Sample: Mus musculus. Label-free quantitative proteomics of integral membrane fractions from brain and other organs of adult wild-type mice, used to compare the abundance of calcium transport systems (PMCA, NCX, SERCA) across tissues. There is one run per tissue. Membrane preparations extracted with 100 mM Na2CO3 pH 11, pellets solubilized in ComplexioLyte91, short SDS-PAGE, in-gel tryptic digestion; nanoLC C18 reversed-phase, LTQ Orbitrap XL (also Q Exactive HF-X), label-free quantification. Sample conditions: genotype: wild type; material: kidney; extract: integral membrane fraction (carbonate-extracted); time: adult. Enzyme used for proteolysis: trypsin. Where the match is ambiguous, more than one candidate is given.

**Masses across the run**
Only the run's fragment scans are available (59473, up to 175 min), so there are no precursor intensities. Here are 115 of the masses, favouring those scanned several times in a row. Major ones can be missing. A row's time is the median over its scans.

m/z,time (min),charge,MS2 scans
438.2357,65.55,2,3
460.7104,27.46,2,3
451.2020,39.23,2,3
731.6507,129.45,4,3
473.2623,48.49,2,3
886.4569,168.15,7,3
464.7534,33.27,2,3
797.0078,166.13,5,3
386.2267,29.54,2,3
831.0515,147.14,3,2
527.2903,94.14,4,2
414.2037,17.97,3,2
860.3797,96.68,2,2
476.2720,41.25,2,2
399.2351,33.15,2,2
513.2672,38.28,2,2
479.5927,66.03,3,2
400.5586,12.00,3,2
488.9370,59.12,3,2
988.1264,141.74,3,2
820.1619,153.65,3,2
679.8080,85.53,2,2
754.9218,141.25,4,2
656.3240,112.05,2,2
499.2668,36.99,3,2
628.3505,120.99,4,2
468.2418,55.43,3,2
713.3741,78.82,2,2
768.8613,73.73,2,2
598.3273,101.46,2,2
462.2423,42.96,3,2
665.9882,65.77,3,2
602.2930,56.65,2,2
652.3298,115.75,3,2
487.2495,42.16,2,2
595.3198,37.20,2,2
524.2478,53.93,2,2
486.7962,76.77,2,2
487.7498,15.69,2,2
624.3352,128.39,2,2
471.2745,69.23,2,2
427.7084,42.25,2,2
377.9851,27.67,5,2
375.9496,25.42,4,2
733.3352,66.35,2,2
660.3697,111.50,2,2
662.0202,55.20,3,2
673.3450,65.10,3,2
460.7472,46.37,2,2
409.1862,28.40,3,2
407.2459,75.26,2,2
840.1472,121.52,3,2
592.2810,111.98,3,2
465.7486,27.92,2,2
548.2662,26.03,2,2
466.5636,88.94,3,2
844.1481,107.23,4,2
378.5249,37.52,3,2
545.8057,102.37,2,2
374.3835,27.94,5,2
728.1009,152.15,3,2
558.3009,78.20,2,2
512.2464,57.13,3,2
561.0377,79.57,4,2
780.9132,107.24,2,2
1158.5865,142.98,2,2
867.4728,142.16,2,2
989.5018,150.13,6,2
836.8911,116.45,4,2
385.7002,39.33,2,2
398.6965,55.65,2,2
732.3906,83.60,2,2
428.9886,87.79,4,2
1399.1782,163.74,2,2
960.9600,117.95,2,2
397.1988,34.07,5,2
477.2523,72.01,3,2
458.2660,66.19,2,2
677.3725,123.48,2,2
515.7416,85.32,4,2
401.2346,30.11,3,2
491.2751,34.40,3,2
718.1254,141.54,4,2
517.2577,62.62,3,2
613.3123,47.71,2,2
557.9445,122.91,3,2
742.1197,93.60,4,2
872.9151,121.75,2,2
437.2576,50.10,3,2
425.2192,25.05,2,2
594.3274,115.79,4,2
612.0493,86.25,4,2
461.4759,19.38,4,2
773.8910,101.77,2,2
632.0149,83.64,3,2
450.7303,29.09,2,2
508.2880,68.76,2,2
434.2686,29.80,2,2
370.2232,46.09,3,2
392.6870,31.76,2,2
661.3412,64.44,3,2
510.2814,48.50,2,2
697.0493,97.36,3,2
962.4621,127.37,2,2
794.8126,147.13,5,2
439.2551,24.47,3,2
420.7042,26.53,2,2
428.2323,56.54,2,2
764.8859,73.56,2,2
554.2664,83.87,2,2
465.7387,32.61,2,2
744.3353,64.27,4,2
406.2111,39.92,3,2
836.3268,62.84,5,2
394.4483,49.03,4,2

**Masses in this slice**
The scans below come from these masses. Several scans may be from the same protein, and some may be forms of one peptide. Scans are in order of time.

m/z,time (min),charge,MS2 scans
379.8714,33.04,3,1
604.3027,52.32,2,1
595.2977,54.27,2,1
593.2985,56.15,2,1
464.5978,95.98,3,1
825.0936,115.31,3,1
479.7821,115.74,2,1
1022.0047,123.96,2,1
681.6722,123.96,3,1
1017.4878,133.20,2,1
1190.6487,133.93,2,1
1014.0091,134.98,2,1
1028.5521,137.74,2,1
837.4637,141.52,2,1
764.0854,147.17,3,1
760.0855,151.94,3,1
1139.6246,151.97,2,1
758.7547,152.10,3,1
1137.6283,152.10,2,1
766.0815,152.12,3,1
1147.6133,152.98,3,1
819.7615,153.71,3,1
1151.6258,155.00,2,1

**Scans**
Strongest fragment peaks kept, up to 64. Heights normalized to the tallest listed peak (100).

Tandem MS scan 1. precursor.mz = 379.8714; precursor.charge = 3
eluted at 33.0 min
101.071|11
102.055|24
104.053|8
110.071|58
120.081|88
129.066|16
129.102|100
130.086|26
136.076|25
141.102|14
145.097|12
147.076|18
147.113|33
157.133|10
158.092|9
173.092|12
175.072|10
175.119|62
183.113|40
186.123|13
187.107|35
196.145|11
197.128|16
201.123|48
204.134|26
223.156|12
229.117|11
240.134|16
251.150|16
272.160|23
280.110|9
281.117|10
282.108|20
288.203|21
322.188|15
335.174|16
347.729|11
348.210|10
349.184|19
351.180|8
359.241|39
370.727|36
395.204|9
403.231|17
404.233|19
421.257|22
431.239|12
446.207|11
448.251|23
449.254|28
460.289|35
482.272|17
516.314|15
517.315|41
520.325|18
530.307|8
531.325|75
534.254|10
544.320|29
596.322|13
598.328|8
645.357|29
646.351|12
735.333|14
Peak annotations: 175.119 (y1+ +R), 322.188 (y2+ +F), 421.257 (y3+ +V), 520.325 (y4+ +V), 482.272 (y8++), 175.072 (b2+ +SS), 158.092 (y1-NH3+), 404.233 (y3-NH3+), 147.076 (a2+), 120.081 (imm F)
Proposed peptide: SSGSNK[Carbamidomethyl]VVFR, likely
Protein: Low-density lipoprotein receptor-related protein 2 (Lrp2, A2ARV4), if the peptide is right

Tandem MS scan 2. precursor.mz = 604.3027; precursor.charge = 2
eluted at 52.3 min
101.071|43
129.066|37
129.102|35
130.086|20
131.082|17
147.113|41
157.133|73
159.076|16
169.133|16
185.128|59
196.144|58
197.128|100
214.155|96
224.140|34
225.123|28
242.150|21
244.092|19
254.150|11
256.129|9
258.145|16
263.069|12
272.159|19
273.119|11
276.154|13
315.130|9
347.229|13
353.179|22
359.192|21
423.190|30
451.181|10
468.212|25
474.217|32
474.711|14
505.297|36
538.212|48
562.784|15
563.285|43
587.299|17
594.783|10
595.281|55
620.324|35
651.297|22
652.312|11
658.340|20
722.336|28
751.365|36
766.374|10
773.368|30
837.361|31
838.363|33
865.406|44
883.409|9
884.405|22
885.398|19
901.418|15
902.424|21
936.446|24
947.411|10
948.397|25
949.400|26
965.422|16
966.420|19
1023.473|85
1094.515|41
Peak annotations: 147.113 (y1+ +K), 347.229 (y3+ +SL), 505.297 (y5+ +GT), 620.324 (y6+ +D), 751.365 (y7+ +M), 865.406 (y8+ +N), 936.446 (y9+ +A), 1023.473 (y10+ +S), 1094.515 (y11+ +A), 185.128 (b2+ +IA), 272.159 (b3+ +S), 129.102 (y1-H2O+), 130.086 (y1-NH3+), 254.150 (b3-H2O+), 157.133 (a2+), 273.119 (int. SAN), 359.192 (int. GTSL)
Proposed peptide: IASANMDGTSLK, near certain
Protein: Low-density lipoprotein receptor-related protein 2 (Lrp2, A2ARV4)
Apparently also in the isolation window: QIQDAIDM[Oxidation]EK/2 at m/z 603.79, with 242.150 (b2+), 276.154 (y2+), 423.190 (y3+), 651.297 (y5+), 722.336 (y6+), 837.361 (y7+), 965.422 (y8+)

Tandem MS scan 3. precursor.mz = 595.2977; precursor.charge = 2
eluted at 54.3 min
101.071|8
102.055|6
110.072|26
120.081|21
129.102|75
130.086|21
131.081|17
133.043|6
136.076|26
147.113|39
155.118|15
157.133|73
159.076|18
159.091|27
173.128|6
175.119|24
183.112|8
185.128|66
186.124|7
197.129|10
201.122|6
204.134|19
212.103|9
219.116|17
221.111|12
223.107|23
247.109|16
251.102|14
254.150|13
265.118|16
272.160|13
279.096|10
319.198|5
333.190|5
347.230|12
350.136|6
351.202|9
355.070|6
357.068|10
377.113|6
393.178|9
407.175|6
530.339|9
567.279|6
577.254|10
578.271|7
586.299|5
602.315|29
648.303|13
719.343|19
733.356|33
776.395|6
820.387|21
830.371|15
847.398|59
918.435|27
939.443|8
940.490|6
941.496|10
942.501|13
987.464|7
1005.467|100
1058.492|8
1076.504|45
Peak annotations: 147.113 (y1+ +K), 347.230 (y3+ +SL), 602.315 (y6+ +D[Dehydrated]GT), 733.356 (y7+ +M), 847.398 (y8+ +N), 918.435 (y9+ +A), 1005.467 (y10+ +S), 1076.504 (y11+ +A), 185.128 (b2+ +IA), 272.160 (b3+ +S), 129.102 (y1-H2O+), 130.086 (y1-NH3+), 830.371 (y8-NH3+), 987.464 (y10-H2O+), 1058.492 (y11-H2O+), 254.150 (b3-H2O+), 157.133 (a2+), 586.299 (precursor-H2O++), 131.081 (int. AS-CO), 159.076 (int. AS), 173.128 (int. SL-CO), 183.112 (int. SL-H2O), 201.122 (int. SL)
Proposed peptide: IASANMD[Dehydrated]GTSLK, toss-up; IASANMDGT[Dehydrated]SLK, toss-up
The fragments leave the site open.
Protein: Low-density lipoprotein receptor-related protein 2 (Lrp2, A2ARV4)

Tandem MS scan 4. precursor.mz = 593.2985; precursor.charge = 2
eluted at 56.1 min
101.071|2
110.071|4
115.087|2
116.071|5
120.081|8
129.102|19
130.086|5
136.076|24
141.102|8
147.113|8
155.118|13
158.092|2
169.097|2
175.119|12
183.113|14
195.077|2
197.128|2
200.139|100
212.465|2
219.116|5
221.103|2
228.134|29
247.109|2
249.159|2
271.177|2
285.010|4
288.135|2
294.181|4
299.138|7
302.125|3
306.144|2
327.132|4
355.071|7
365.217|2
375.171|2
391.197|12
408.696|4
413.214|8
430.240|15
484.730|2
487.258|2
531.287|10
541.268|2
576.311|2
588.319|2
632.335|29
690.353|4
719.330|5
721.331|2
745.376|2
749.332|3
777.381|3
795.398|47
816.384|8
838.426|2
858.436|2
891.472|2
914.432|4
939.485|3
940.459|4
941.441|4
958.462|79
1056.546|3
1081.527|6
Peak annotations: 175.119 (y1+ +R), 430.240 (y4+ +PAS), 531.287 (y5+ +T), 632.335 (y6+ +T), 795.398 (y7+ +Y), 958.462 (y8+ +Y), 228.134 (b2+ +NI), 391.197 (b3+ +Y), 158.092 (y1-NH3+), 413.214 (y4-NH3+), 777.381 (y7-H2O+), 940.459 (y8-H2O+), 941.441 (y8-NH3+), 200.139 (a2+), 141.102 (int. PA-CO), 169.097 (int. PA), 299.138 (int. YY-CO), 327.132 (int. YY), 541.268 (int. IYYT), 136.076 (imm Y)
Proposed peptide: NIYYTTPASR, near certain
Protein: Low-density lipoprotein receptor-related protein 2 (Lrp2, A2ARV4)

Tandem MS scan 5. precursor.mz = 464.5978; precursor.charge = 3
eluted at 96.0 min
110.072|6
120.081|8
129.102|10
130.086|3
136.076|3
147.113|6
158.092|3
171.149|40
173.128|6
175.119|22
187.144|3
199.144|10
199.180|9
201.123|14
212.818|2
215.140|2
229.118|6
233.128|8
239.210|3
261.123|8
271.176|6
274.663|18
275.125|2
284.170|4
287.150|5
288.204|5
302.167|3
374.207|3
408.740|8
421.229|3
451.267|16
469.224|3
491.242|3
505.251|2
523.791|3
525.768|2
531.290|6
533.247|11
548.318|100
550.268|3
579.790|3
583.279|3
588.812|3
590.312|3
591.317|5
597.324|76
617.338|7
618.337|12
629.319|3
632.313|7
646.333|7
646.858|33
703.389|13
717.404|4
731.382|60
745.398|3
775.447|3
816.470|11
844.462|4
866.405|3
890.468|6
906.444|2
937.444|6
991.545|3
Peak annotations: 175.119 (y1+ +R), 288.204 (y2+ +L), 451.267 (y3+ +Y), 548.318 (y4+ +P), 274.663 (y4++), 775.447 (y6+ +NI), 890.468 (y7+ +D), 523.791 (y8++ +R), 597.324 (y9++ +F), 646.858 (y10++ +V), 199.144 (b2+ +VV), 617.338 (b5+ +FRD), 731.382 (b6+ +N), 844.462 (b7+ +I), 158.092 (y1-NH3+), 271.176 (y2-NH3+), 531.290 (y4-NH3+), 588.812 (y9-NH3++), 171.149 (a2+), 703.389 (a6+), 816.470 (a7+), 233.128 (int. PY-CO), 261.123 (int. PY), 374.207 (int. IPY), 533.247 (int. FRDN), 120.081 (imm F), 136.076 (imm Y)
Proposed peptide: VVFRDNIPYLR, near certain
Protein: Low-density lipoprotein receptor-related protein 2 (Lrp2, A2ARV4)

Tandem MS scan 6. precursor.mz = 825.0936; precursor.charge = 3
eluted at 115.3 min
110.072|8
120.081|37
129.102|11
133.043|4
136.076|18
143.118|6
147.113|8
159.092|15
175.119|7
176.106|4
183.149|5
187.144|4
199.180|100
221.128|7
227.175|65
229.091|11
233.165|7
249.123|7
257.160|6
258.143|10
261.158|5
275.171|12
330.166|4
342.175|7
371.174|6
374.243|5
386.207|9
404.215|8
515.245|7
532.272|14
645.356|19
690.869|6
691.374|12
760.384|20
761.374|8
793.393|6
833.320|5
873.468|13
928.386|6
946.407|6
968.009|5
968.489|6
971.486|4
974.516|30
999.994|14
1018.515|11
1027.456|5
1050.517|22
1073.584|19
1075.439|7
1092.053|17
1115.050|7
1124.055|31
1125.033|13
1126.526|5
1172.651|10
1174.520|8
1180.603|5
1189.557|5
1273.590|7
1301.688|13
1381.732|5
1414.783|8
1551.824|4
Peak annotations: 147.113 (y1+ +K), 275.171 (y2+ +Q), 404.215 (y3+ +E), 532.272 (y4+ +Q), 645.356 (y5+ +I), 760.384 (y6+ +D), 873.468 (y7+ +L), 974.516 (y8+ +T), 1073.584 (y9+ +V), 1172.651 (y10+ +V), 1301.688 (y11+ +E), 1414.783 (y12+ +L), 1551.824 (y13+ +H), 999.994 (y17++), 1050.517 (y18++ +T), 1124.055 (y19++ +F), 1180.603 (y20++ +L), 227.175 (b2+ +IL), 374.243 (b3+ +F), 793.393 (b7+), 129.102 (y1-H2O+), 257.160 (y2-H2O+), 258.143 (y2-NH3+), 386.207 (y3-H2O+), 515.245 (y4-NH3+), 1018.515 (y18-CH4SO++), 1092.053 (y19-CH4SO++), 1115.050 (y19-H2O++), 199.180 (a2+), 221.128 (int. FT-CO), 233.165 (int. LF-CO), 249.123 (int. FT), 261.158 (int. LF), 330.166 (int. TLD), 110.072 (imm H), 120.081 (imm F)
Proposed peptide: ILFTGNM[Oxidation]EHLEVVTLDIQEQK, near certain
Protein: Low-density lipoprotein receptor-related protein 2 (Lrp2, A2ARV4)

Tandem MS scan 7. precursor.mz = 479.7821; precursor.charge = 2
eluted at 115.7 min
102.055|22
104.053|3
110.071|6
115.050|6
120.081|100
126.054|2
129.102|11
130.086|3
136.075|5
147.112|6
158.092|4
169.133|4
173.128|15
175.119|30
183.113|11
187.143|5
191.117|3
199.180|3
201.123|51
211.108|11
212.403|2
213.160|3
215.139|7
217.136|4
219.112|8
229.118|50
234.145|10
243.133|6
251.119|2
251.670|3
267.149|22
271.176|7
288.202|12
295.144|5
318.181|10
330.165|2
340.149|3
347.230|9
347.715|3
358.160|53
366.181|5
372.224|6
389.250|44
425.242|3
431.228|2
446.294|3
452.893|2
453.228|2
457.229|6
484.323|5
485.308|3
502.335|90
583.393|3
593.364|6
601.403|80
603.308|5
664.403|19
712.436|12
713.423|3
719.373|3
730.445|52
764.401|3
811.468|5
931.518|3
Peak annotations: 175.119 (y1+ +R), 288.202 (y2+ +L), 389.250 (y3+ +T), 502.335 (y4+ +L), 251.670 (y4++), 601.403 (y5+ +V), 730.445 (y6+ +E), 229.118 (b2+ +[Formyl]-SI), 358.160 (b3+ +E), 457.229 (b4+ +V), 158.092 (y1-NH3+), 271.176 (y2-NH3+), 372.224 (y3-NH3+), 484.323 (y4-H2O+), 485.308 (y4-NH3+), 583.393 (y5-H2O+), 712.436 (y6-H2O+), 713.423 (y6-NH3+), 211.108 (b2-H2O+), 340.149 (b3-H2O+), 201.123 (a2+), 330.165 (a3+), 187.143 (int. LT-CO), 213.160 (int. VL), 215.139 (int. LT), 243.133 (int. IE), 102.055 (imm E)
Proposed peptide: [Formyl]-SIEVLTLR, very likely
Protein: Low-density lipoprotein receptor-related protein 2 (Lrp2, A2ARV4)

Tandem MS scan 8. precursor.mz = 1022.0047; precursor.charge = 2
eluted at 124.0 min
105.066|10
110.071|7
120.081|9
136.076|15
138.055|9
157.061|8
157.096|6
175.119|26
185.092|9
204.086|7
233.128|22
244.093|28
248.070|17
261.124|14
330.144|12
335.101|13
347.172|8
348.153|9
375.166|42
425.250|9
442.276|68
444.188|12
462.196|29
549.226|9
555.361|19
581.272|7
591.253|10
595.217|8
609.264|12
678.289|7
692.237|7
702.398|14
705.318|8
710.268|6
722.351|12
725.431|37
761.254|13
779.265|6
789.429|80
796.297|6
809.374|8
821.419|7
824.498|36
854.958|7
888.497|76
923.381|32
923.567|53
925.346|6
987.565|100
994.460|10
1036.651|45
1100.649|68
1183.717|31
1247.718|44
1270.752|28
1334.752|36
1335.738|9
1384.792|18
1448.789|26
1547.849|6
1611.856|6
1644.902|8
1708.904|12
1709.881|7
Peak annotations: 175.119 (y1+ +R), 442.276 (y4+ +PAV), 555.361 (y5+ +L), 702.398 (y6+ +M[Oxidation]), 789.429 (y7+ +S), 888.497 (y8+ +V), 987.565 (y9+ +V), 1100.649 (y10+ +I), 1247.718 (y11+ +F), 1334.752 (y12+ +S), 1448.789 (y13+ +N), 1611.856 (y14+ +Y), 1708.904 (y15+ +P), 854.958 (y15++), 248.070 (b2+ +SC[Carbamidomethyl]), 335.101 (b3+ +S), 595.217 (b5+ +PY), 796.297 (b7+ +NS), 425.250 (y4-NH3+), 725.431 (y7-CH4SO+), 824.498 (y8-CH4SO+), 923.567 (y9-CH4SO+), 1036.651 (y10-CH4SO+), 1183.717 (y11-CH4SO+), 1270.752 (y12-CH4SO+), 1384.792 (y13-CH4SO+), 1547.849 (y14-CH4SO+), 1644.902 (y15-CH4SO+), 692.237 (b6-NH3+), 779.265 (b7-NH3+), 925.346 (b8-H2O+), 157.096 (int. SP-CO), 185.092 (int. SP), 233.128 (int. PY-CO), 261.124 (int. PY), 330.144 (int. SPY-H2O), 348.153 (int. SPY), 375.166 (int. PYN), 462.196 (int. SPYN), 609.264 (int. PYNSF), 722.351 (int. PYNSFI), 120.081 (imm F), 136.076 (imm Y)
Proposed peptide: SC[Carbamidomethyl]SPYNSFIVVSM[Oxidation]LPAVR, near certain
Protein: Low-density lipoprotein receptor-related protein 2 (Lrp2, A2ARV4)

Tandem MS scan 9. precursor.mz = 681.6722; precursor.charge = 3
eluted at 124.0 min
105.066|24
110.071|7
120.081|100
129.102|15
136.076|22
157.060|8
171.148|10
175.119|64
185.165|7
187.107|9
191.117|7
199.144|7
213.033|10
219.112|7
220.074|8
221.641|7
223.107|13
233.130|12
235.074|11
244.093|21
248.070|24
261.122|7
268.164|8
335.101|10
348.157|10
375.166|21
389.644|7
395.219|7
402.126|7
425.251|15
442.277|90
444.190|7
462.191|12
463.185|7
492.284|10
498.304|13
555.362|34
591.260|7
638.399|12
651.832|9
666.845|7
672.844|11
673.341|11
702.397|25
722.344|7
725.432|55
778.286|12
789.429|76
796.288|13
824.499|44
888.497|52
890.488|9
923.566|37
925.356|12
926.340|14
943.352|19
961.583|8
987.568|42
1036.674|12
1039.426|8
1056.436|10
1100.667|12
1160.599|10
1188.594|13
Same neutral mass as scan 8, in a different charge state and at about the same time. Shared peaks include that scan's b7+, y1+, y4+, y5+, y6+, y7+, y8+ and y9+.
Peak annotations: 175.119 (y1+ +R), 442.277 (y4+ +PAV), 221.641 (y4++), 555.362 (y5+ +L), 702.397 (y6+ +M[Oxidation]), 789.429 (y7+ +S), 395.219 (y7++), 888.497 (y8+ +V), 987.568 (y9+ +V), 248.070 (b2+ +SC[Carbamidomethyl]), 335.101 (b3+ +S), 796.288 (b7+), 943.352 (b8+ +F), 1056.436 (b9+ +I), 425.251 (y4-NH3+), 638.399 (y6-CH4SO+), 725.432 (y7-CH4SO+), 824.499 (y8-CH4SO+), 923.566 (y9-CH4SO+), 778.286 (b7-H2O+), 925.356 (b8-H2O+), 926.340 (b8-NH3+), 1039.426 (b9-NH3+), 220.074 (a2+), 171.148 (int. VV-CO), 187.107 (int. VS), 199.144 (int. VV), 233.130 (int. PY-CO), 235.074 (int. SM[Oxidation]), 261.122 (int. PY), 268.164 (int. PAV), 348.157 (int. SPY), 375.166 (int. PYN), 120.081 (imm F), 136.076 (imm Y)
Proposed peptide: SC[Carbamidomethyl]SPYNSFIVVSM[Oxidation]LPAVR, near certain
Protein: Low-density lipoprotein receptor-related protein 2 (Lrp2, A2ARV4)

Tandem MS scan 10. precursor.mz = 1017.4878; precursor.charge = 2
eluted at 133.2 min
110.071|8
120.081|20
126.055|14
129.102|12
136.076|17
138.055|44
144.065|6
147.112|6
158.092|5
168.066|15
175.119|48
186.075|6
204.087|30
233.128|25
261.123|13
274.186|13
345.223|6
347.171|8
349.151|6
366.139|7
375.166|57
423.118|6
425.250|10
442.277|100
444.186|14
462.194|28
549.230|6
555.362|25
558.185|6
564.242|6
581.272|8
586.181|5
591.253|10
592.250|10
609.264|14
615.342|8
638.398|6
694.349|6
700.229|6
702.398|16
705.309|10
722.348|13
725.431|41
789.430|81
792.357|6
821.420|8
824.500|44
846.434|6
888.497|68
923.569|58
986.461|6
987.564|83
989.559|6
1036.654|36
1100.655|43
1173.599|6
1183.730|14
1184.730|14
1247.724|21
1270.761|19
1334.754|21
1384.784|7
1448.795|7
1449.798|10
Relative to scan 9, this peptide measures about 9.03 Da lighter. Shared peaks include that scan's y1+, y4+, y5+, y6+, y7+, y8+ and y9+.
Peak annotations: 175.119 (y1+ +R), 274.186 (y2+ +V), 345.223 (y3+ +A), 442.277 (y4+ +P), 555.362 (y5+ +L), 702.398 (y6+ +M[Oxidation]), 789.430 (y7+ +S), 888.497 (y8+ +V), 987.564 (y9+ +V), 1100.655 (y10+ +I), 1247.724 (y11+ +F), 1334.754 (y12+ +S), 1448.795 (y13+ +N), 423.118 (b4+), 586.181 (b5+ +Y), 700.229 (b6+ +N), 158.092 (y1-NH3+), 425.250 (y4-NH3+), 638.398 (y6-CH4SO+), 725.431 (y7-CH4SO+), 824.500 (y8-CH4SO+), 923.569 (y9-CH4SO+), 1036.654 (y10-CH4SO+), 1270.761 (y12-CH4SO+), 558.185 (a5+), 233.128 (int. PY-CO), 261.123 (int. PY), 349.151 (int. NSF), 375.166 (int. PYN), 609.264 (int. PYNSF), 722.348 (int. PYNSFI), 120.081 (imm F), 136.076 (imm Y), 1449.798 (y13+ isotope)
Proposed peptide: SC[Trioxidation]SPYNSFIVVSM[Oxidation]LPAVR, likely
Protein: Low-density lipoprotein receptor-related protein 2 (Lrp2, A2ARV4), if the peptide is right

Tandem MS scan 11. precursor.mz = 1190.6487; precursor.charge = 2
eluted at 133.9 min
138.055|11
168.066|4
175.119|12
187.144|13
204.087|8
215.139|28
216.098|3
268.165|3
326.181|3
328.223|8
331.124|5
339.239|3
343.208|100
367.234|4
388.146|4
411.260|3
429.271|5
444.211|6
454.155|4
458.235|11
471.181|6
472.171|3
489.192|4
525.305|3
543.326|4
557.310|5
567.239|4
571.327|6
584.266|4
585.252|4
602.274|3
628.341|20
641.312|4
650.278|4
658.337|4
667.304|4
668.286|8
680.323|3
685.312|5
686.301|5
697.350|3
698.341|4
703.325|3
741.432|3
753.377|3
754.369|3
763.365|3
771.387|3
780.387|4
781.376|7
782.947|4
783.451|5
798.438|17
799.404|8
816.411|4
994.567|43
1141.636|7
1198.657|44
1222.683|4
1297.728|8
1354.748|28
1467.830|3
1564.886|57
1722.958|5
Peak annotations: 175.119 (y1+ +R), 343.208 (y3+ +PA), 458.235 (y4+ +D), 557.310 (y5+ +V), 628.341 (y6+ +A), 741.432 (y7+ +I), 994.567 (y10+ +PVG), 1141.636 (y11+ +F), 1198.657 (y12+ +G), 1297.728 (y13+ +V), 1354.748 (y14+ +G), 1467.830 (y15+ +L), 1564.886 (y16+ +P), 782.947 (y16++), 1722.958 (y18+ +GT), 215.139 (b2+ +TL), 328.223 (b3+ +I), 429.271 (b4+ +T), 658.337 (b6+ +ND), 816.411 (b8+ +GT), 326.181 (y3-NH3+), 411.260 (b4-H2O+), 525.305 (b5-H2O+), 641.312 (b6-NH3+), 697.350 (b7-H2O+), 698.341 (b7-NH3+), 187.144 (a2+), 216.098 (int. TN), 268.165 (int. PLG), 331.124 (int. TND), 367.234 (int. PLGV), 388.146 (int. TNDG), 444.211 (int. ITND), 571.327 (int. PLGVGF), 783.451 (y16++ isotope)
Proposed peptide: TLITNDGTPLGVGFPVGIAVDPAR, near certain
Protein: Low-density lipoprotein receptor-related protein 2 (Lrp2, A2ARV4)

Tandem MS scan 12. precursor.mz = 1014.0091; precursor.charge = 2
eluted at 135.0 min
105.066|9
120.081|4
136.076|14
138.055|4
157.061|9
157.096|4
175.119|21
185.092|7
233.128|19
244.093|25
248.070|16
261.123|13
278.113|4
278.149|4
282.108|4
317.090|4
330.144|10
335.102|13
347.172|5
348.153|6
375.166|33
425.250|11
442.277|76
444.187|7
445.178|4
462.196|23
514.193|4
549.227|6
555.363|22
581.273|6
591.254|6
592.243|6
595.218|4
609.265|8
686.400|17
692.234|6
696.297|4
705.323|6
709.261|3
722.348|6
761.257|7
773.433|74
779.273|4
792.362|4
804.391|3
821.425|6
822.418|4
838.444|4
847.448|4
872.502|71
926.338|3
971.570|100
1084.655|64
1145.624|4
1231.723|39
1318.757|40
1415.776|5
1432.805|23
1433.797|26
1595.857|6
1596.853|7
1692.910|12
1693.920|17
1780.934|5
Compared with scan 9, the neutral mass is about 15.99 Da lighter. The peaks in common include that scan's b2+, b3+, y1+, y4+ and y5+. Moved by the same mass: that scan's y6+ to 686.400, y7+ to 773.433, y8+ to 872.502, y9+ to 971.570.
Peak annotations: 175.119 (y1+ +R), 442.277 (y4+ +PAV), 555.363 (y5+ +L), 686.400 (y6+ +M), 773.433 (y7+ +S), 872.502 (y8+ +V), 971.570 (y9+ +V), 1084.655 (y10+ +I), 1231.723 (y11+ +F), 1318.757 (y12+ +S), 1432.805 (y13+ +N), 1595.857 (y14+ +Y), 1692.910 (y15+ +P), 248.070 (b2+ +SC[Carbamidomethyl]), 335.102 (b3+ +S), 595.218 (b5+ +PY), 709.261 (b6+ +N), 425.250 (y4-NH3+), 1415.776 (y13-NH3+), 838.444 (y15-NH3++), 317.090 (b3-H2O+), 692.234 (b6-NH3+), 779.273 (b7-NH3+), 926.338 (b8-NH3+), 157.096 (int. SP-CO), 185.092 (int. SP), 233.128 (int. PY-CO), 261.123 (int. PY), 278.113 (int. YN), 330.144 (int. SPY-H2O), 348.153 (int. SPY), 375.166 (int. PYN), 462.196 (int. SPYN), 609.265 (int. PYNSF), 722.348 (int. PYNSFI), 120.081 (imm F), 136.076 (imm Y), 1433.797 (y13+ isotope), 1596.853 (y14+ isotope), 1693.920 (y15+ isotope)
Proposed peptide: SC[Carbamidomethyl]SPYNSFIVVSMLPAVR, near certain
Protein: Low-density lipoprotein receptor-related protein 2 (Lrp2, A2ARV4)

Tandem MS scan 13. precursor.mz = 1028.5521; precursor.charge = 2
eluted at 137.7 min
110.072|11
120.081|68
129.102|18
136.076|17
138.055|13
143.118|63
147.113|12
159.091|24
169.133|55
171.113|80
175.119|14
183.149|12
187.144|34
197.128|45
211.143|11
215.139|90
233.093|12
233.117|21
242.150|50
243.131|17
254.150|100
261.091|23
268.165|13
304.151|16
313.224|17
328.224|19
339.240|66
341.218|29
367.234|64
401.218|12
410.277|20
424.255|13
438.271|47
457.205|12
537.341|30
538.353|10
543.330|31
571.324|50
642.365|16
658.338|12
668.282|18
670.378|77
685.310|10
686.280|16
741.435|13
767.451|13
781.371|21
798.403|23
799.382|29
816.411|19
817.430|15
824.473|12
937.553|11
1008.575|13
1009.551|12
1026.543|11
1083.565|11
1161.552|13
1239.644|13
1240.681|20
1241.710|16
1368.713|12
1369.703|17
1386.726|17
Relative to scan 11, this peptide measures about 324.19 Da lighter. Shared peaks include that scan's b2+, b3+, b6+ and b8+. Shifted by that mass: scan 11's y5+ to 233.117 (y2+ here), y6+ to 304.151 (y3+ here), y10+ to 670.378 (y7+ here), y11+ to 817.430 (y8+ here), y16+ to 1240.681 (y13+ here).
Peak annotations: 233.117 (y2+ +VD), 304.151 (y3+ +A), 670.378 (y7+), 817.430 (y8+ +F), 1240.681 (y13+), 215.139 (b2+ +TL), 328.224 (b3+ +I), 658.338 (b6+ +TND), 816.411 (b8+ +GT), 1026.543 (b10+ +PL), 1083.565 (b11+ +G), 1239.644 (b13+ +VG), 1386.726 (b14+ +F), 197.128 (b2-H2O+), 798.403 (b8-H2O+), 799.382 (b8-NH3+), 1368.713 (b14-H2O+), 1369.703 (b14-NH3+), 187.144 (a2+), 242.150 (int. GIA), 254.150 (int. PVG), 268.165 (int. PLG), 341.218 (int. VGIA), 367.234 (int. PLGV), 401.218 (int. VGFP), 424.255 (int. PLGVG), 438.271 (int. PVGIA), 537.341 (int. PVGIAV), 571.324 (int. PLGVGF), 120.081 (imm F)
Proposed peptide: TLITNDGTPLGVGFPVGIAVD, near certain
Protein: Low-density lipoprotein receptor-related protein 2 (Lrp2, A2ARV4)

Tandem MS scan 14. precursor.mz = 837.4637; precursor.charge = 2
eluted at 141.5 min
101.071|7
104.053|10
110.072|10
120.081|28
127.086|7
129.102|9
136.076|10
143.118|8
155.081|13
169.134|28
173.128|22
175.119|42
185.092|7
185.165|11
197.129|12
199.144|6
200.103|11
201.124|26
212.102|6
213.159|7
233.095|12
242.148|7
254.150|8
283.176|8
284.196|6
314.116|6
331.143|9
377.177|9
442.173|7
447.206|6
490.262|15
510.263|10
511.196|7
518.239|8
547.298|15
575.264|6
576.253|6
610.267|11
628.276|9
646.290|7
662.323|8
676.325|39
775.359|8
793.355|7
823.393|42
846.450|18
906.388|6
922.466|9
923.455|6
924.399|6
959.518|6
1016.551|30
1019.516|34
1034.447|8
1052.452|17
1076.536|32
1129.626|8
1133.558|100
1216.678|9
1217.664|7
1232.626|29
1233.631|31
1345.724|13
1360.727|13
Peak annotations: 175.119 (y1+ +R), 547.298 (y4+ +WVS), 662.323 (y5+ +D), 846.450 (y7+ +AL), 959.518 (y8+ +L), 1016.551 (y9+ +G), 1129.626 (y10+ +L), 1216.678 (y11+ +S), 1360.727 (y13+ +GS), 201.124 (b2+ +SL), 173.128 (a2+), 242.148 (int. GLA), 284.196 (int. LLG)
Proposed peptide: SLLGSSLGLALDWVSR, near certain
Protein: Low-density lipoprotein receptor-related protein 2 (Lrp2, A2ARV4)

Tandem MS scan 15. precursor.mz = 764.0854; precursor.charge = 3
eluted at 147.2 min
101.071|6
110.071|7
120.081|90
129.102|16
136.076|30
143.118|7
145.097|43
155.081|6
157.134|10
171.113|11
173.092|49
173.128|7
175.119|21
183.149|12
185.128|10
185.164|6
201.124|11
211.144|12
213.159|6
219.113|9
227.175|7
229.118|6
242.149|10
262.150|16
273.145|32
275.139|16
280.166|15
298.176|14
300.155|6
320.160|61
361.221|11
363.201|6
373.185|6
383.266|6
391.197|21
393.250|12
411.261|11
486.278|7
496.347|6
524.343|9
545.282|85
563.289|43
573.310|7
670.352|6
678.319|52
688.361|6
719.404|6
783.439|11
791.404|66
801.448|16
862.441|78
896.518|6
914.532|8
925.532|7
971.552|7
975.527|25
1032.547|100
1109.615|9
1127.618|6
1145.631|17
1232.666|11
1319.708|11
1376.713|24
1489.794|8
Peak annotations: 175.119 (y1+ +R), 262.150 (y2+ +S), 361.221 (y3+ +V), 563.289 (y4+ +W[Oxidation]), 678.319 (y5+ +D), 791.404 (y6+ +L), 862.441 (y7+ +A), 975.527 (y8+ +L), 1032.547 (y9+ +G), 1232.666 (y11+ +SL), 1319.708 (y12+ +S), 1376.713 (y13+ +G), 1489.794 (y14+ +L), 173.092 (b2+ +TA), 320.160 (b3+ +F), 391.197 (b4+ +A), 688.361 (b7+ +PLS), 801.448 (b8+ +L), 914.532 (b9+ +L), 971.552 (b10+ +G), 1145.631 (b12+ +SS), 545.282 (y4-H2O+), 273.145 (y4-H2O++), 155.081 (b2-H2O+), 373.185 (b4-H2O+), 670.352 (b7-H2O+), 783.439 (b8-H2O+), 896.518 (b9-H2O+), 1127.618 (b12-H2O+), 145.097 (a2+), 363.201 (a4+), 143.118 (int. LG-CO), 157.134 (int. LA-CO), 171.113 (int. LG), 173.128 (int. LS-CO), 183.149 (int. PL-CO), 185.128 (int. LA), 201.124 (int. LS), 211.144 (int. PL), 219.113 (int. AF), 227.175 (int. LL), 229.118 (int. LD), 242.149 (int. GLA), 280.166 (int. PLS-H2O), 298.176 (int. PLS), 300.155 (int. ALD), 411.261 (int. PLSL), 524.343 (int. PLSLL), 120.081 (imm F)
Proposed peptide: TAFAPLSLLGSSLGLALDW[Oxidation]VSR, very likely
Protein: Low-density lipoprotein receptor-related protein 2 (Lrp2, A2ARV4)

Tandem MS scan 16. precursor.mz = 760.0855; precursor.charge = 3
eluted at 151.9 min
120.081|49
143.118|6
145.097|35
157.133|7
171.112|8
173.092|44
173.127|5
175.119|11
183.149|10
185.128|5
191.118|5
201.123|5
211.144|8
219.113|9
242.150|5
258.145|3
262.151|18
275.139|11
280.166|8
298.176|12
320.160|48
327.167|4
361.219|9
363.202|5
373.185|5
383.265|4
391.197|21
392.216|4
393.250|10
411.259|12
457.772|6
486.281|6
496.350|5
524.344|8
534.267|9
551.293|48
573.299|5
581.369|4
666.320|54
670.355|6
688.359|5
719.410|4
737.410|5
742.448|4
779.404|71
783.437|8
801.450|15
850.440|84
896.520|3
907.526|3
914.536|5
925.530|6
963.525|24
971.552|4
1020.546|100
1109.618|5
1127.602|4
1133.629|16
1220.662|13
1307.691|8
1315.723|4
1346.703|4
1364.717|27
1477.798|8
Against scan 15, this peptide measures about 12.00 Da lighter. The peaks in common include scan 15's b3+, b4+, b8+, b9+, b10+, y1+, y2+ and y3+. Shifted by that mass: scan 15's y4+ to 551.293, y5+ to 666.320, y6+ to 779.404, y7+ to 850.440, y8+ to 963.525.
Peak annotations: 175.119 (y1+ +R), 262.151 (y2+ +S), 361.219 (y3+ +V), 551.293 (y4+ +W[Trp->Kynurenin]), 666.320 (y5+ +D), 779.404 (y6+ +L), 850.440 (y7+ +A), 963.525 (y8+ +L), 1020.546 (y9+ +G), 1133.629 (y10+ +L), 1220.662 (y11+ +S), 1307.691 (y12+ +S), 1364.717 (y13+ +G), 1477.798 (y14+ +L), 173.092 (b2+ +TA), 320.160 (b3+ +F), 391.197 (b4+ +A), 801.450 (b8+), 914.536 (b9+ +L), 971.552 (b10+ +G), 1315.723 (b14+), 534.267 (y4-NH3+), 1346.703 (y13-H2O+), 373.185 (b4-H2O+), 670.355 (b7-H2O+), 783.437 (b8-H2O+), 896.520 (b9-H2O+), 1127.602 (b12-H2O+), 145.097 (a2+), 363.202 (a4+), 143.118 (int. LG-CO), 157.133 (int. LA-CO), 171.112 (int. LG), 173.127 (int. LS-CO), 183.149 (int. PL-CO), 185.128 (int. LA), 191.118 (int. AF-CO), 201.123 (int. LS), 211.144 (int. PL), 219.113 (int. AF), 242.150 (int. GLA), 258.145 (int. LGS), 280.166 (int. PLS-H2O), 298.176 (int. PLS), 411.259 (int. PLSL), 524.344 (int. PLSLL), 581.369 (int. PLSLLG), 120.081 (imm F)
Proposed peptide: TAFAPLSLLGSSLGLALDW[Trp->Kynurenin]VSR, very likely
Protein: Low-density lipoprotein receptor-related protein 2 (Lrp2, A2ARV4)

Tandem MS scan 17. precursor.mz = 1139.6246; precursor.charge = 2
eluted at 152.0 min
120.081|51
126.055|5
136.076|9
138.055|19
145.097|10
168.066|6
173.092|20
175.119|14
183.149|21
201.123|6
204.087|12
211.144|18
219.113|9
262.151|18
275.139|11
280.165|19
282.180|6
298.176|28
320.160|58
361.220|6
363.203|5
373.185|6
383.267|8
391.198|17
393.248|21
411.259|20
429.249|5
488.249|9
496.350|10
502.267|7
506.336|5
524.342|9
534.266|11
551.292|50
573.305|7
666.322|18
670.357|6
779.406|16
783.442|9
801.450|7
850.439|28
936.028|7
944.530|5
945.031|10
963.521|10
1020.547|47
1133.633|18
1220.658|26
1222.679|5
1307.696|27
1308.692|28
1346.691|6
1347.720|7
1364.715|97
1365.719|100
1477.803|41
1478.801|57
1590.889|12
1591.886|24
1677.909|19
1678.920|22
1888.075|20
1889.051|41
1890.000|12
Same neutral mass as scan 16, at another charge and at about the same time. Shared peaks include scan 16's y7+, y8+, y9+, y10+, y11+, y12+, y13+ and y14+.
Peak annotations: 175.119 (y1+ +R), 262.151 (y2+ +S), 361.220 (y3+ +V), 551.292 (y4+ +W[Trp->Kynurenin]), 666.322 (y5+ +D), 779.406 (y6+ +L), 850.439 (y7+ +A), 963.521 (y8+ +L), 1020.547 (y9+ +G), 1133.633 (y10+ +L), 1220.658 (y11+ +S), 1307.696 (y12+ +S), 1364.715 (y13+ +G), 1477.803 (y14+ +L), 1590.889 (y15+ +L), 1677.909 (y16+ +S), 944.530 (y18++ +PL), 173.092 (b2+ +TA), 320.160 (b3+ +F), 391.198 (b4+ +A), 488.249 (b5+ +P), 801.450 (b8+ +LSL), 534.266 (y4-NH3+), 1346.691 (y13-H2O+), 936.028 (y18-NH3++), 373.185 (b4-H2O+), 670.357 (b7-H2O+), 783.442 (b8-H2O+), 145.097 (a2+), 363.203 (a4+), 183.149 (int. PL-CO), 201.123 (int. LS), 211.144 (int. PL), 219.113 (int. AF), 280.165 (int. PLS-H2O), 282.180 (int. APL), 298.176 (int. PLS), 411.259 (int. PLSL), 429.249 (int. FAPL), 524.342 (int. PLSLL), 120.081 (imm F), 945.031 (y18++ isotope), 1308.692 (y12+ isotope), 1365.719 (y13+ isotope), 1478.801 (y14+ isotope), 1591.886 (y15+ isotope), 1678.920 (y16+ isotope)
Proposed peptide: TAFAPLSLLGSSLGLALDW[Trp->Kynurenin]VSR, very likely
Protein: Low-density lipoprotein receptor-related protein 2 (Lrp2, A2ARV4)

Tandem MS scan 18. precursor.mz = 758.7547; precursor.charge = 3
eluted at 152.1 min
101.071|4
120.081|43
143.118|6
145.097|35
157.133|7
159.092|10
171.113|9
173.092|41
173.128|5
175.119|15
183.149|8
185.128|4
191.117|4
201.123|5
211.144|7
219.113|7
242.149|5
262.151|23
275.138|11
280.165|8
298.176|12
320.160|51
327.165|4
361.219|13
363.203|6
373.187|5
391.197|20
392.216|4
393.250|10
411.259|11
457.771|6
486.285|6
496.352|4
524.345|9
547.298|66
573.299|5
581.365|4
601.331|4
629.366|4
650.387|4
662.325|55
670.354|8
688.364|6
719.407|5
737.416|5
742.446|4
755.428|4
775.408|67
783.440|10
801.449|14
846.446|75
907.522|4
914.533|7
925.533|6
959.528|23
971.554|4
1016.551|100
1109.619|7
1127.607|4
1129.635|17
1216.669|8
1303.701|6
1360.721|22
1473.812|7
Against scan 17, this peptide measures about 3.99 Da lighter. Shared peaks include that scan's b2+, b3+, b4+, b8+, y1+, y2+ and y3+. Moved by the same mass: that scan's y4+ to 547.298, y5+ to 662.325, y6+ to 775.408, y7+ to 846.446, y8+ to 959.528.
Peak annotations: 175.119 (y1+ +R), 262.151 (y2+ +S), 361.219 (y3+ +V), 547.298 (y4+ +W), 662.325 (y5+ +D), 775.408 (y6+ +L), 846.446 (y7+ +A), 959.528 (y8+ +L), 1016.551 (y9+ +G), 1129.635 (y10+ +L), 1216.669 (y11+ +S), 1303.701 (y12+ +S), 1360.721 (y13+ +G), 1473.812 (y14+ +L), 173.092 (b2+ +TA), 320.160 (b3+ +F), 391.197 (b4+ +A), 601.331 (b6+ +PL), 688.364 (b7+ +S), 801.449 (b8+ +L), 914.533 (b9+ +L), 971.554 (b10+ +G), 373.187 (b4-H2O+), 670.354 (b7-H2O+), 783.440 (b8-H2O+), 1127.607 (b12-H2O+), 145.097 (a2+), 363.203 (a4+), 143.118 (int. LG-CO), 157.133 (int. LA-CO), 171.113 (int. LG), 173.128 (int. LS-CO), 183.149 (int. PL-CO), 185.128 (int. LA), 191.117 (int. AF-CO), 201.123 (int. LS), 211.144 (int. PL), 219.113 (int. AF), 242.149 (int. GLA), 280.165 (int. PLS-H2O), 298.176 (int. PLS), 411.259 (int. PLSL), 524.345 (int. PLSLL), 581.365 (int. PLSLLG), 120.081 (imm F), 159.092 (imm W)
Proposed peptide: TAFAPLSLLGSSLGLALDWVSR, near certain
Protein: Low-density lipoprotein receptor-related protein 2 (Lrp2, A2ARV4)

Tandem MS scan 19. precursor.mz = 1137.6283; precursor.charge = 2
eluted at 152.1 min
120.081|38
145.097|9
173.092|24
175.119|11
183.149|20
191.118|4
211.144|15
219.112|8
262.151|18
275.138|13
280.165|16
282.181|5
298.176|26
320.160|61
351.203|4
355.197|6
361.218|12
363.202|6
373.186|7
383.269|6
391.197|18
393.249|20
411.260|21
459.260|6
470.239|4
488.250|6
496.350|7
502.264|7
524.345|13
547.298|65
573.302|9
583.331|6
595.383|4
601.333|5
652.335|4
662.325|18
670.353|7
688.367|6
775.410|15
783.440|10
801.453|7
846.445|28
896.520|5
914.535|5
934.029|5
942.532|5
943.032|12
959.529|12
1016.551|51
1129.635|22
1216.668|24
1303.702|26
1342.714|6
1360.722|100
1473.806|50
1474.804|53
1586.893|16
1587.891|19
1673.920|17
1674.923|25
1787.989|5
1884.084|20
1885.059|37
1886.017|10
Same neutral mass as scan 18, at another charge and at about the same time. Recurring here: that scan's y7+, y8+, y9+, y10+, y11+, y12+, y13+ and y14+.
Peak annotations: 175.119 (y1+ +R), 262.151 (y2+ +S), 361.218 (y3+ +V), 547.298 (y4+ +W), 662.325 (y5+ +D), 775.410 (y6+ +L), 846.445 (y7+ +A), 959.529 (y8+ +L), 1016.551 (y9+ +G), 1129.635 (y10+ +L), 1216.668 (y11+ +S), 1303.702 (y12+ +S), 1360.722 (y13+ +G), 1473.806 (y14+ +L), 1586.893 (y15+ +L), 1673.920 (y16+ +S), 942.532 (y18++ +PL), 173.092 (b2+ +TA), 320.160 (b3+ +F), 391.197 (b4+ +A), 488.250 (b5+ +P), 601.333 (b6+ +L), 688.367 (b7+ +S), 801.453 (b8+ +L), 914.535 (b9+ +L), 1342.714 (y13-H2O+), 373.186 (b4-H2O+), 470.239 (b5-H2O+), 670.353 (b7-H2O+), 783.440 (b8-H2O+), 896.520 (b9-H2O+), 145.097 (a2+), 363.202 (a4+), 183.149 (int. PL-CO), 191.118 (int. AF-CO), 211.144 (int. PL), 219.112 (int. AF), 280.165 (int. PLS-H2O), 282.181 (int. APL), 298.176 (int. PLS), 411.260 (int. PLSL), 524.345 (int. PLSLL), 120.081 (imm F), 1474.804 (y14+ isotope), 1587.891 (y15+ isotope), 1674.923 (y16+ isotope)
Proposed peptide: TAFAPLSLLGSSLGLALDWVSR, near certain
Protein: Low-density lipoprotein receptor-related protein 2 (Lrp2, A2ARV4)

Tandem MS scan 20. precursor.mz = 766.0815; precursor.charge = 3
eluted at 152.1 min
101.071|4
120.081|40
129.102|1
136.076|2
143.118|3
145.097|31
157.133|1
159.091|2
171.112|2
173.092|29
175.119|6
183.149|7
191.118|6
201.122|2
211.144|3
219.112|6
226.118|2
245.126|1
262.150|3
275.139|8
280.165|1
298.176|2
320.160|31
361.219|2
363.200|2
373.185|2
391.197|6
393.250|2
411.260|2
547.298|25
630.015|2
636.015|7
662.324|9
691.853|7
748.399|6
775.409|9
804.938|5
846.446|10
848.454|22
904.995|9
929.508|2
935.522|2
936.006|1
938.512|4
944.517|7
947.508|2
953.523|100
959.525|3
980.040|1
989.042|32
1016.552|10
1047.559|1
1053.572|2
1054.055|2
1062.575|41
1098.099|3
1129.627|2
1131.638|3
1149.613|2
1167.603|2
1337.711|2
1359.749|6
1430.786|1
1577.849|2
Peak annotations: none made
Proposed peptide: no peptide assigned

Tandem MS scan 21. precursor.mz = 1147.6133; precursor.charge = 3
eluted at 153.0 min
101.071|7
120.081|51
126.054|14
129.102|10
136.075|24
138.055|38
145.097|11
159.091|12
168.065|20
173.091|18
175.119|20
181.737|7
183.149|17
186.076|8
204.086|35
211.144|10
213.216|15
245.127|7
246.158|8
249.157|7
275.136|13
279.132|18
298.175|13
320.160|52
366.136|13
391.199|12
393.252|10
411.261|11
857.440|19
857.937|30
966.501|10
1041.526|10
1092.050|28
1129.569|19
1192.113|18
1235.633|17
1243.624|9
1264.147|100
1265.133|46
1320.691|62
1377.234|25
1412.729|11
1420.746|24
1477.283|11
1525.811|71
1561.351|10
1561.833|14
Against scan 18, this peptide measures about 1166.58 Da heavier. Shared peaks include that scan's b2+, b3+, b4+ and y1+.
Peak annotations: 175.119 (y1+ +R), 857.440 (y14++), 1092.050 (y19++), 1192.113 (y21++ +SL), 1235.633 (y22++ +S), 1264.147 (y23++ +G), 1320.691 (y24++ +L), 1377.234 (y25++ +L), 1420.746 (y26++ +S), 1477.283 (y27++ +L), 1525.811 (y28++ +P), 1561.351 (y29++ +A), 173.091 (b2+ +TA), 320.160 (b3+ +F), 391.199 (b4+ +A), 245.127 (y2-NH3+), 145.097 (a2+), 183.149 (int. PL-CO), 211.144 (int. PL), 298.175 (int. PLS), 411.261 (int. PLSL), 120.081 (imm F), 136.075 (imm Y), 159.091 (imm W), 857.937 (y14++ isotope)
Proposed peptide: TAFAPLSLLGSSLGLALDWVSRNIYYTTPASR, very likely
Protein: Low-density lipoprotein receptor-related protein 2 (Lrp2, A2ARV4)

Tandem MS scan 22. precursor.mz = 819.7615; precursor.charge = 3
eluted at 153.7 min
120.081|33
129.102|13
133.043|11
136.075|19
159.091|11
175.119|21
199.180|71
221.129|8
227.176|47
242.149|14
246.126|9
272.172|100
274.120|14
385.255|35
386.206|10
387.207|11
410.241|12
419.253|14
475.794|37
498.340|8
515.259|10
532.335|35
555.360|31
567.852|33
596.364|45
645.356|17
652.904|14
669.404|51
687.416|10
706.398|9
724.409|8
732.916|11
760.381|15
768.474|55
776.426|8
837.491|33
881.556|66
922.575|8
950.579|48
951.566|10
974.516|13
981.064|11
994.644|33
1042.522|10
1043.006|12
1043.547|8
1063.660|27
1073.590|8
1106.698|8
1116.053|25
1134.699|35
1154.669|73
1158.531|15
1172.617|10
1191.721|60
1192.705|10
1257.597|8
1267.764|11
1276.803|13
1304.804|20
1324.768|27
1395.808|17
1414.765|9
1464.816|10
Compared with scan 6, the neutral mass is about 16.00 Da lighter. Shared peaks include scan 6's b2+, y5+, y6+, y8+, y9+ and y12+. Shifted by that mass, divided by the ion's charge: scan 6's y18++ to 1042.522, y19++ to 1116.053, y20++ to 1172.617.
Peak annotations: 645.356 (y5+), 760.381 (y6+ +D), 974.516 (y8+ +TL), 1073.590 (y9+ +V), 1414.765 (y12+ +LEV), 776.426 (y13++ +H), 1042.522 (y18++), 1116.053 (y19++ +F), 1172.617 (y20++ +L), 227.176 (b2+ +IL), 129.102 (y1-H2O+), 386.206 (y3-H2O+), 199.180 (a2+), 120.081 (imm F)
Proposed peptide: ILFTGNMEHLEVVTLDIQEQK, very likely
Protein: Low-density lipoprotein receptor-related protein 2 (Lrp2, A2ARV4)
Apparently also in the isolation window: RPAQLASLLLAGIC[Carbamidomethyl]ILVNGIIPR/3 at m/z 820.16, with 175.119 (y1+), 272.172 (y2+), 385.255 (y3+), 498.340 (y4+), 555.360 (y5+), 669.404 (y6+), 724.409 (b7+), 768.474 (y7+), 837.491 (b8+), 881.556 (y8+), 950.579 (b9+), 994.644 (y9+), 1063.660 (b10+), 1134.699 (b11+), 1154.669 (y10+), 1191.721 (b12+), 1267.764 (y11+), 1304.804 (b13+), 1395.808 (y13+)

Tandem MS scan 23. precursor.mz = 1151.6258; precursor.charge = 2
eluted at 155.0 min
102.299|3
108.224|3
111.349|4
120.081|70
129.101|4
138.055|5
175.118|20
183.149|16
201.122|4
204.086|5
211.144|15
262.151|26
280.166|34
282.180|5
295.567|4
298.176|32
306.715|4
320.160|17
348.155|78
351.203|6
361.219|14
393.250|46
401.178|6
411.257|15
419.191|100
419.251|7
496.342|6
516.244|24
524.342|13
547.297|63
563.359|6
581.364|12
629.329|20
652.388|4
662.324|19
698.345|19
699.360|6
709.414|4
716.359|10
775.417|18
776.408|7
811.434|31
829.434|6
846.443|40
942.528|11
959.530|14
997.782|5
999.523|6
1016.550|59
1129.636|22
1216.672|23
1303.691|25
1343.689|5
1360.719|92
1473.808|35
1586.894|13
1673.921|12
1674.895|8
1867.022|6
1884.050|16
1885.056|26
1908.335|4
Compared with scan 18, the neutral mass is about 27.99 Da heavier. Recurring here: that scan's y7+, y8+, y9+, y10+, y11+, y12+, y13+ and y14+. Shifted by that mass: scan 18's b3+ to 348.155, b4+ to 419.191, b6+ to 629.329, b7+ to 716.359, b9+ to 942.528.
Peak annotations: 175.118 (y1+ +R), 262.151 (y2+ +S), 361.219 (y3+ +V), 547.297 (y4+ +W), 662.324 (y5+ +D), 775.417 (y6+ +L), 846.443 (y7+ +A), 959.530 (y8+ +L), 1016.550 (y9+ +G), 1129.636 (y10+ +L), 1216.672 (y11+ +S), 1303.691 (y12+ +S), 1360.719 (y13+ +G), 1473.808 (y14+ +L), 1586.894 (y15+ +L), 1673.921 (y16+ +S), 1884.050 (y18+ +PL), 348.155 (b3+ +[Formyl]-TAF), 419.191 (b4+ +A), 516.244 (b5+ +P), 629.329 (b6+ +L), 716.359 (b7+ +S), 942.528 (b9+ +LL), 999.523 (y9-NH3+), 1343.689 (y13-NH3+), 1867.022 (y18-NH3+), 401.178 (b4-H2O+), 698.345 (b7-H2O+), 811.434 (b8-H2O+), 320.160 (a3+), 183.149 (int. PL-CO), 201.122 (int. LS), 211.144 (int. PL), 280.166 (int. PLS-H2O), 282.180 (int. APL), 298.176 (int. PLS), 411.257 (int. PLSL), 524.342 (int. PLSLL), 581.364 (int. PLSLLG), 120.081 (imm F), 1885.056 (y18+ isotope)
Proposed peptide: [Formyl]-TAFAPLSLLGSSLGLALDWVSR, very likely
Protein: Low-density lipoprotein receptor-related protein 2 (Lrp2, A2ARV4)

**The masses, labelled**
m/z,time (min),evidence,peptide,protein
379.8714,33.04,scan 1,SSGSNK[Carbamidomethyl]VVFR (uncertain),"Lrp2, if the peptide is right"
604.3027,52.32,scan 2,IASANMDGTSLK,Lrp2
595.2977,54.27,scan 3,IASANMD[Dehydrated]GTSLK (site uncertain),Lrp2
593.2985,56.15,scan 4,NIYYTTPASR,Lrp2
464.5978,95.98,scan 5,VVFRDNIPYLR,Lrp2
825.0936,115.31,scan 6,ILFTGNM[Oxidation]EHLEVVTLDIQEQK,Lrp2
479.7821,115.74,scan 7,[Formyl]-SIEVLTLR,Lrp2
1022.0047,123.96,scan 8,SC[Carbamidomethyl]SPYNSFIVVSM[Oxidation]LPAVR,Lrp2
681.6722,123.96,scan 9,SC[Carbamidomethyl]SPYNSFIVVSM[Oxidation]LPAVR,Lrp2
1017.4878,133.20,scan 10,SC[Trioxidation]SPYNSFIVVSM[Oxidation]LPAVR (uncertain),"Lrp2, if the peptide is right"
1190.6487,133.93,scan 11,TLITNDGTPLGVGFPVGIAVDPAR,Lrp2
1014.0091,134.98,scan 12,SC[Carbamidomethyl]SPYNSFIVVSMLPAVR,Lrp2
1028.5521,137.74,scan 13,TLITNDGTPLGVGFPVGIAVD,Lrp2
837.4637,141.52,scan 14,SLLGSSLGLALDWVSR,Lrp2
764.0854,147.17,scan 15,TAFAPLSLLGSSLGLALDW[Oxidation]VSR,Lrp2
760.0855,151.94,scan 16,TAFAPLSLLGSSLGLALDW[Trp->Kynurenin]VSR,Lrp2
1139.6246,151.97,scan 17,TAFAPLSLLGSSLGLALDW[Trp->Kynurenin]VSR,Lrp2
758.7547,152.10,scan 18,TAFAPLSLLGSSLGLALDWVSR,Lrp2
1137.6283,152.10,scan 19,TAFAPLSLLGSSLGLALDWVSR,Lrp2
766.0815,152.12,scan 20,unknown,-
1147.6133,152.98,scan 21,TAFAPLSLLGSSLGLALDWVSRNIYYTTPASR,Lrp2
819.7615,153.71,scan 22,ILFTGNMEHLEVVTLDIQEQK,Lrp2
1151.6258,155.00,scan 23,[Formyl]-TAFAPLSLLGSSLGLALDWVSR,Lrp2

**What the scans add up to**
- Scans 2, 3, 4, 5, 6, 7, 8, 9, 11, 12, 13, 14, 15, 16, 17, 18, 19, 21, 22 and 23: 11 peptides of Low-density lipoprotein receptor-related protein 2 (Lrp2, A2ARV4). These scans cover residues 1813-1852, 1860-1883, 1901-1933, 1996-2006 and 2058-2075 of its 4660 residues. Scans 1 and 10 may belong here too.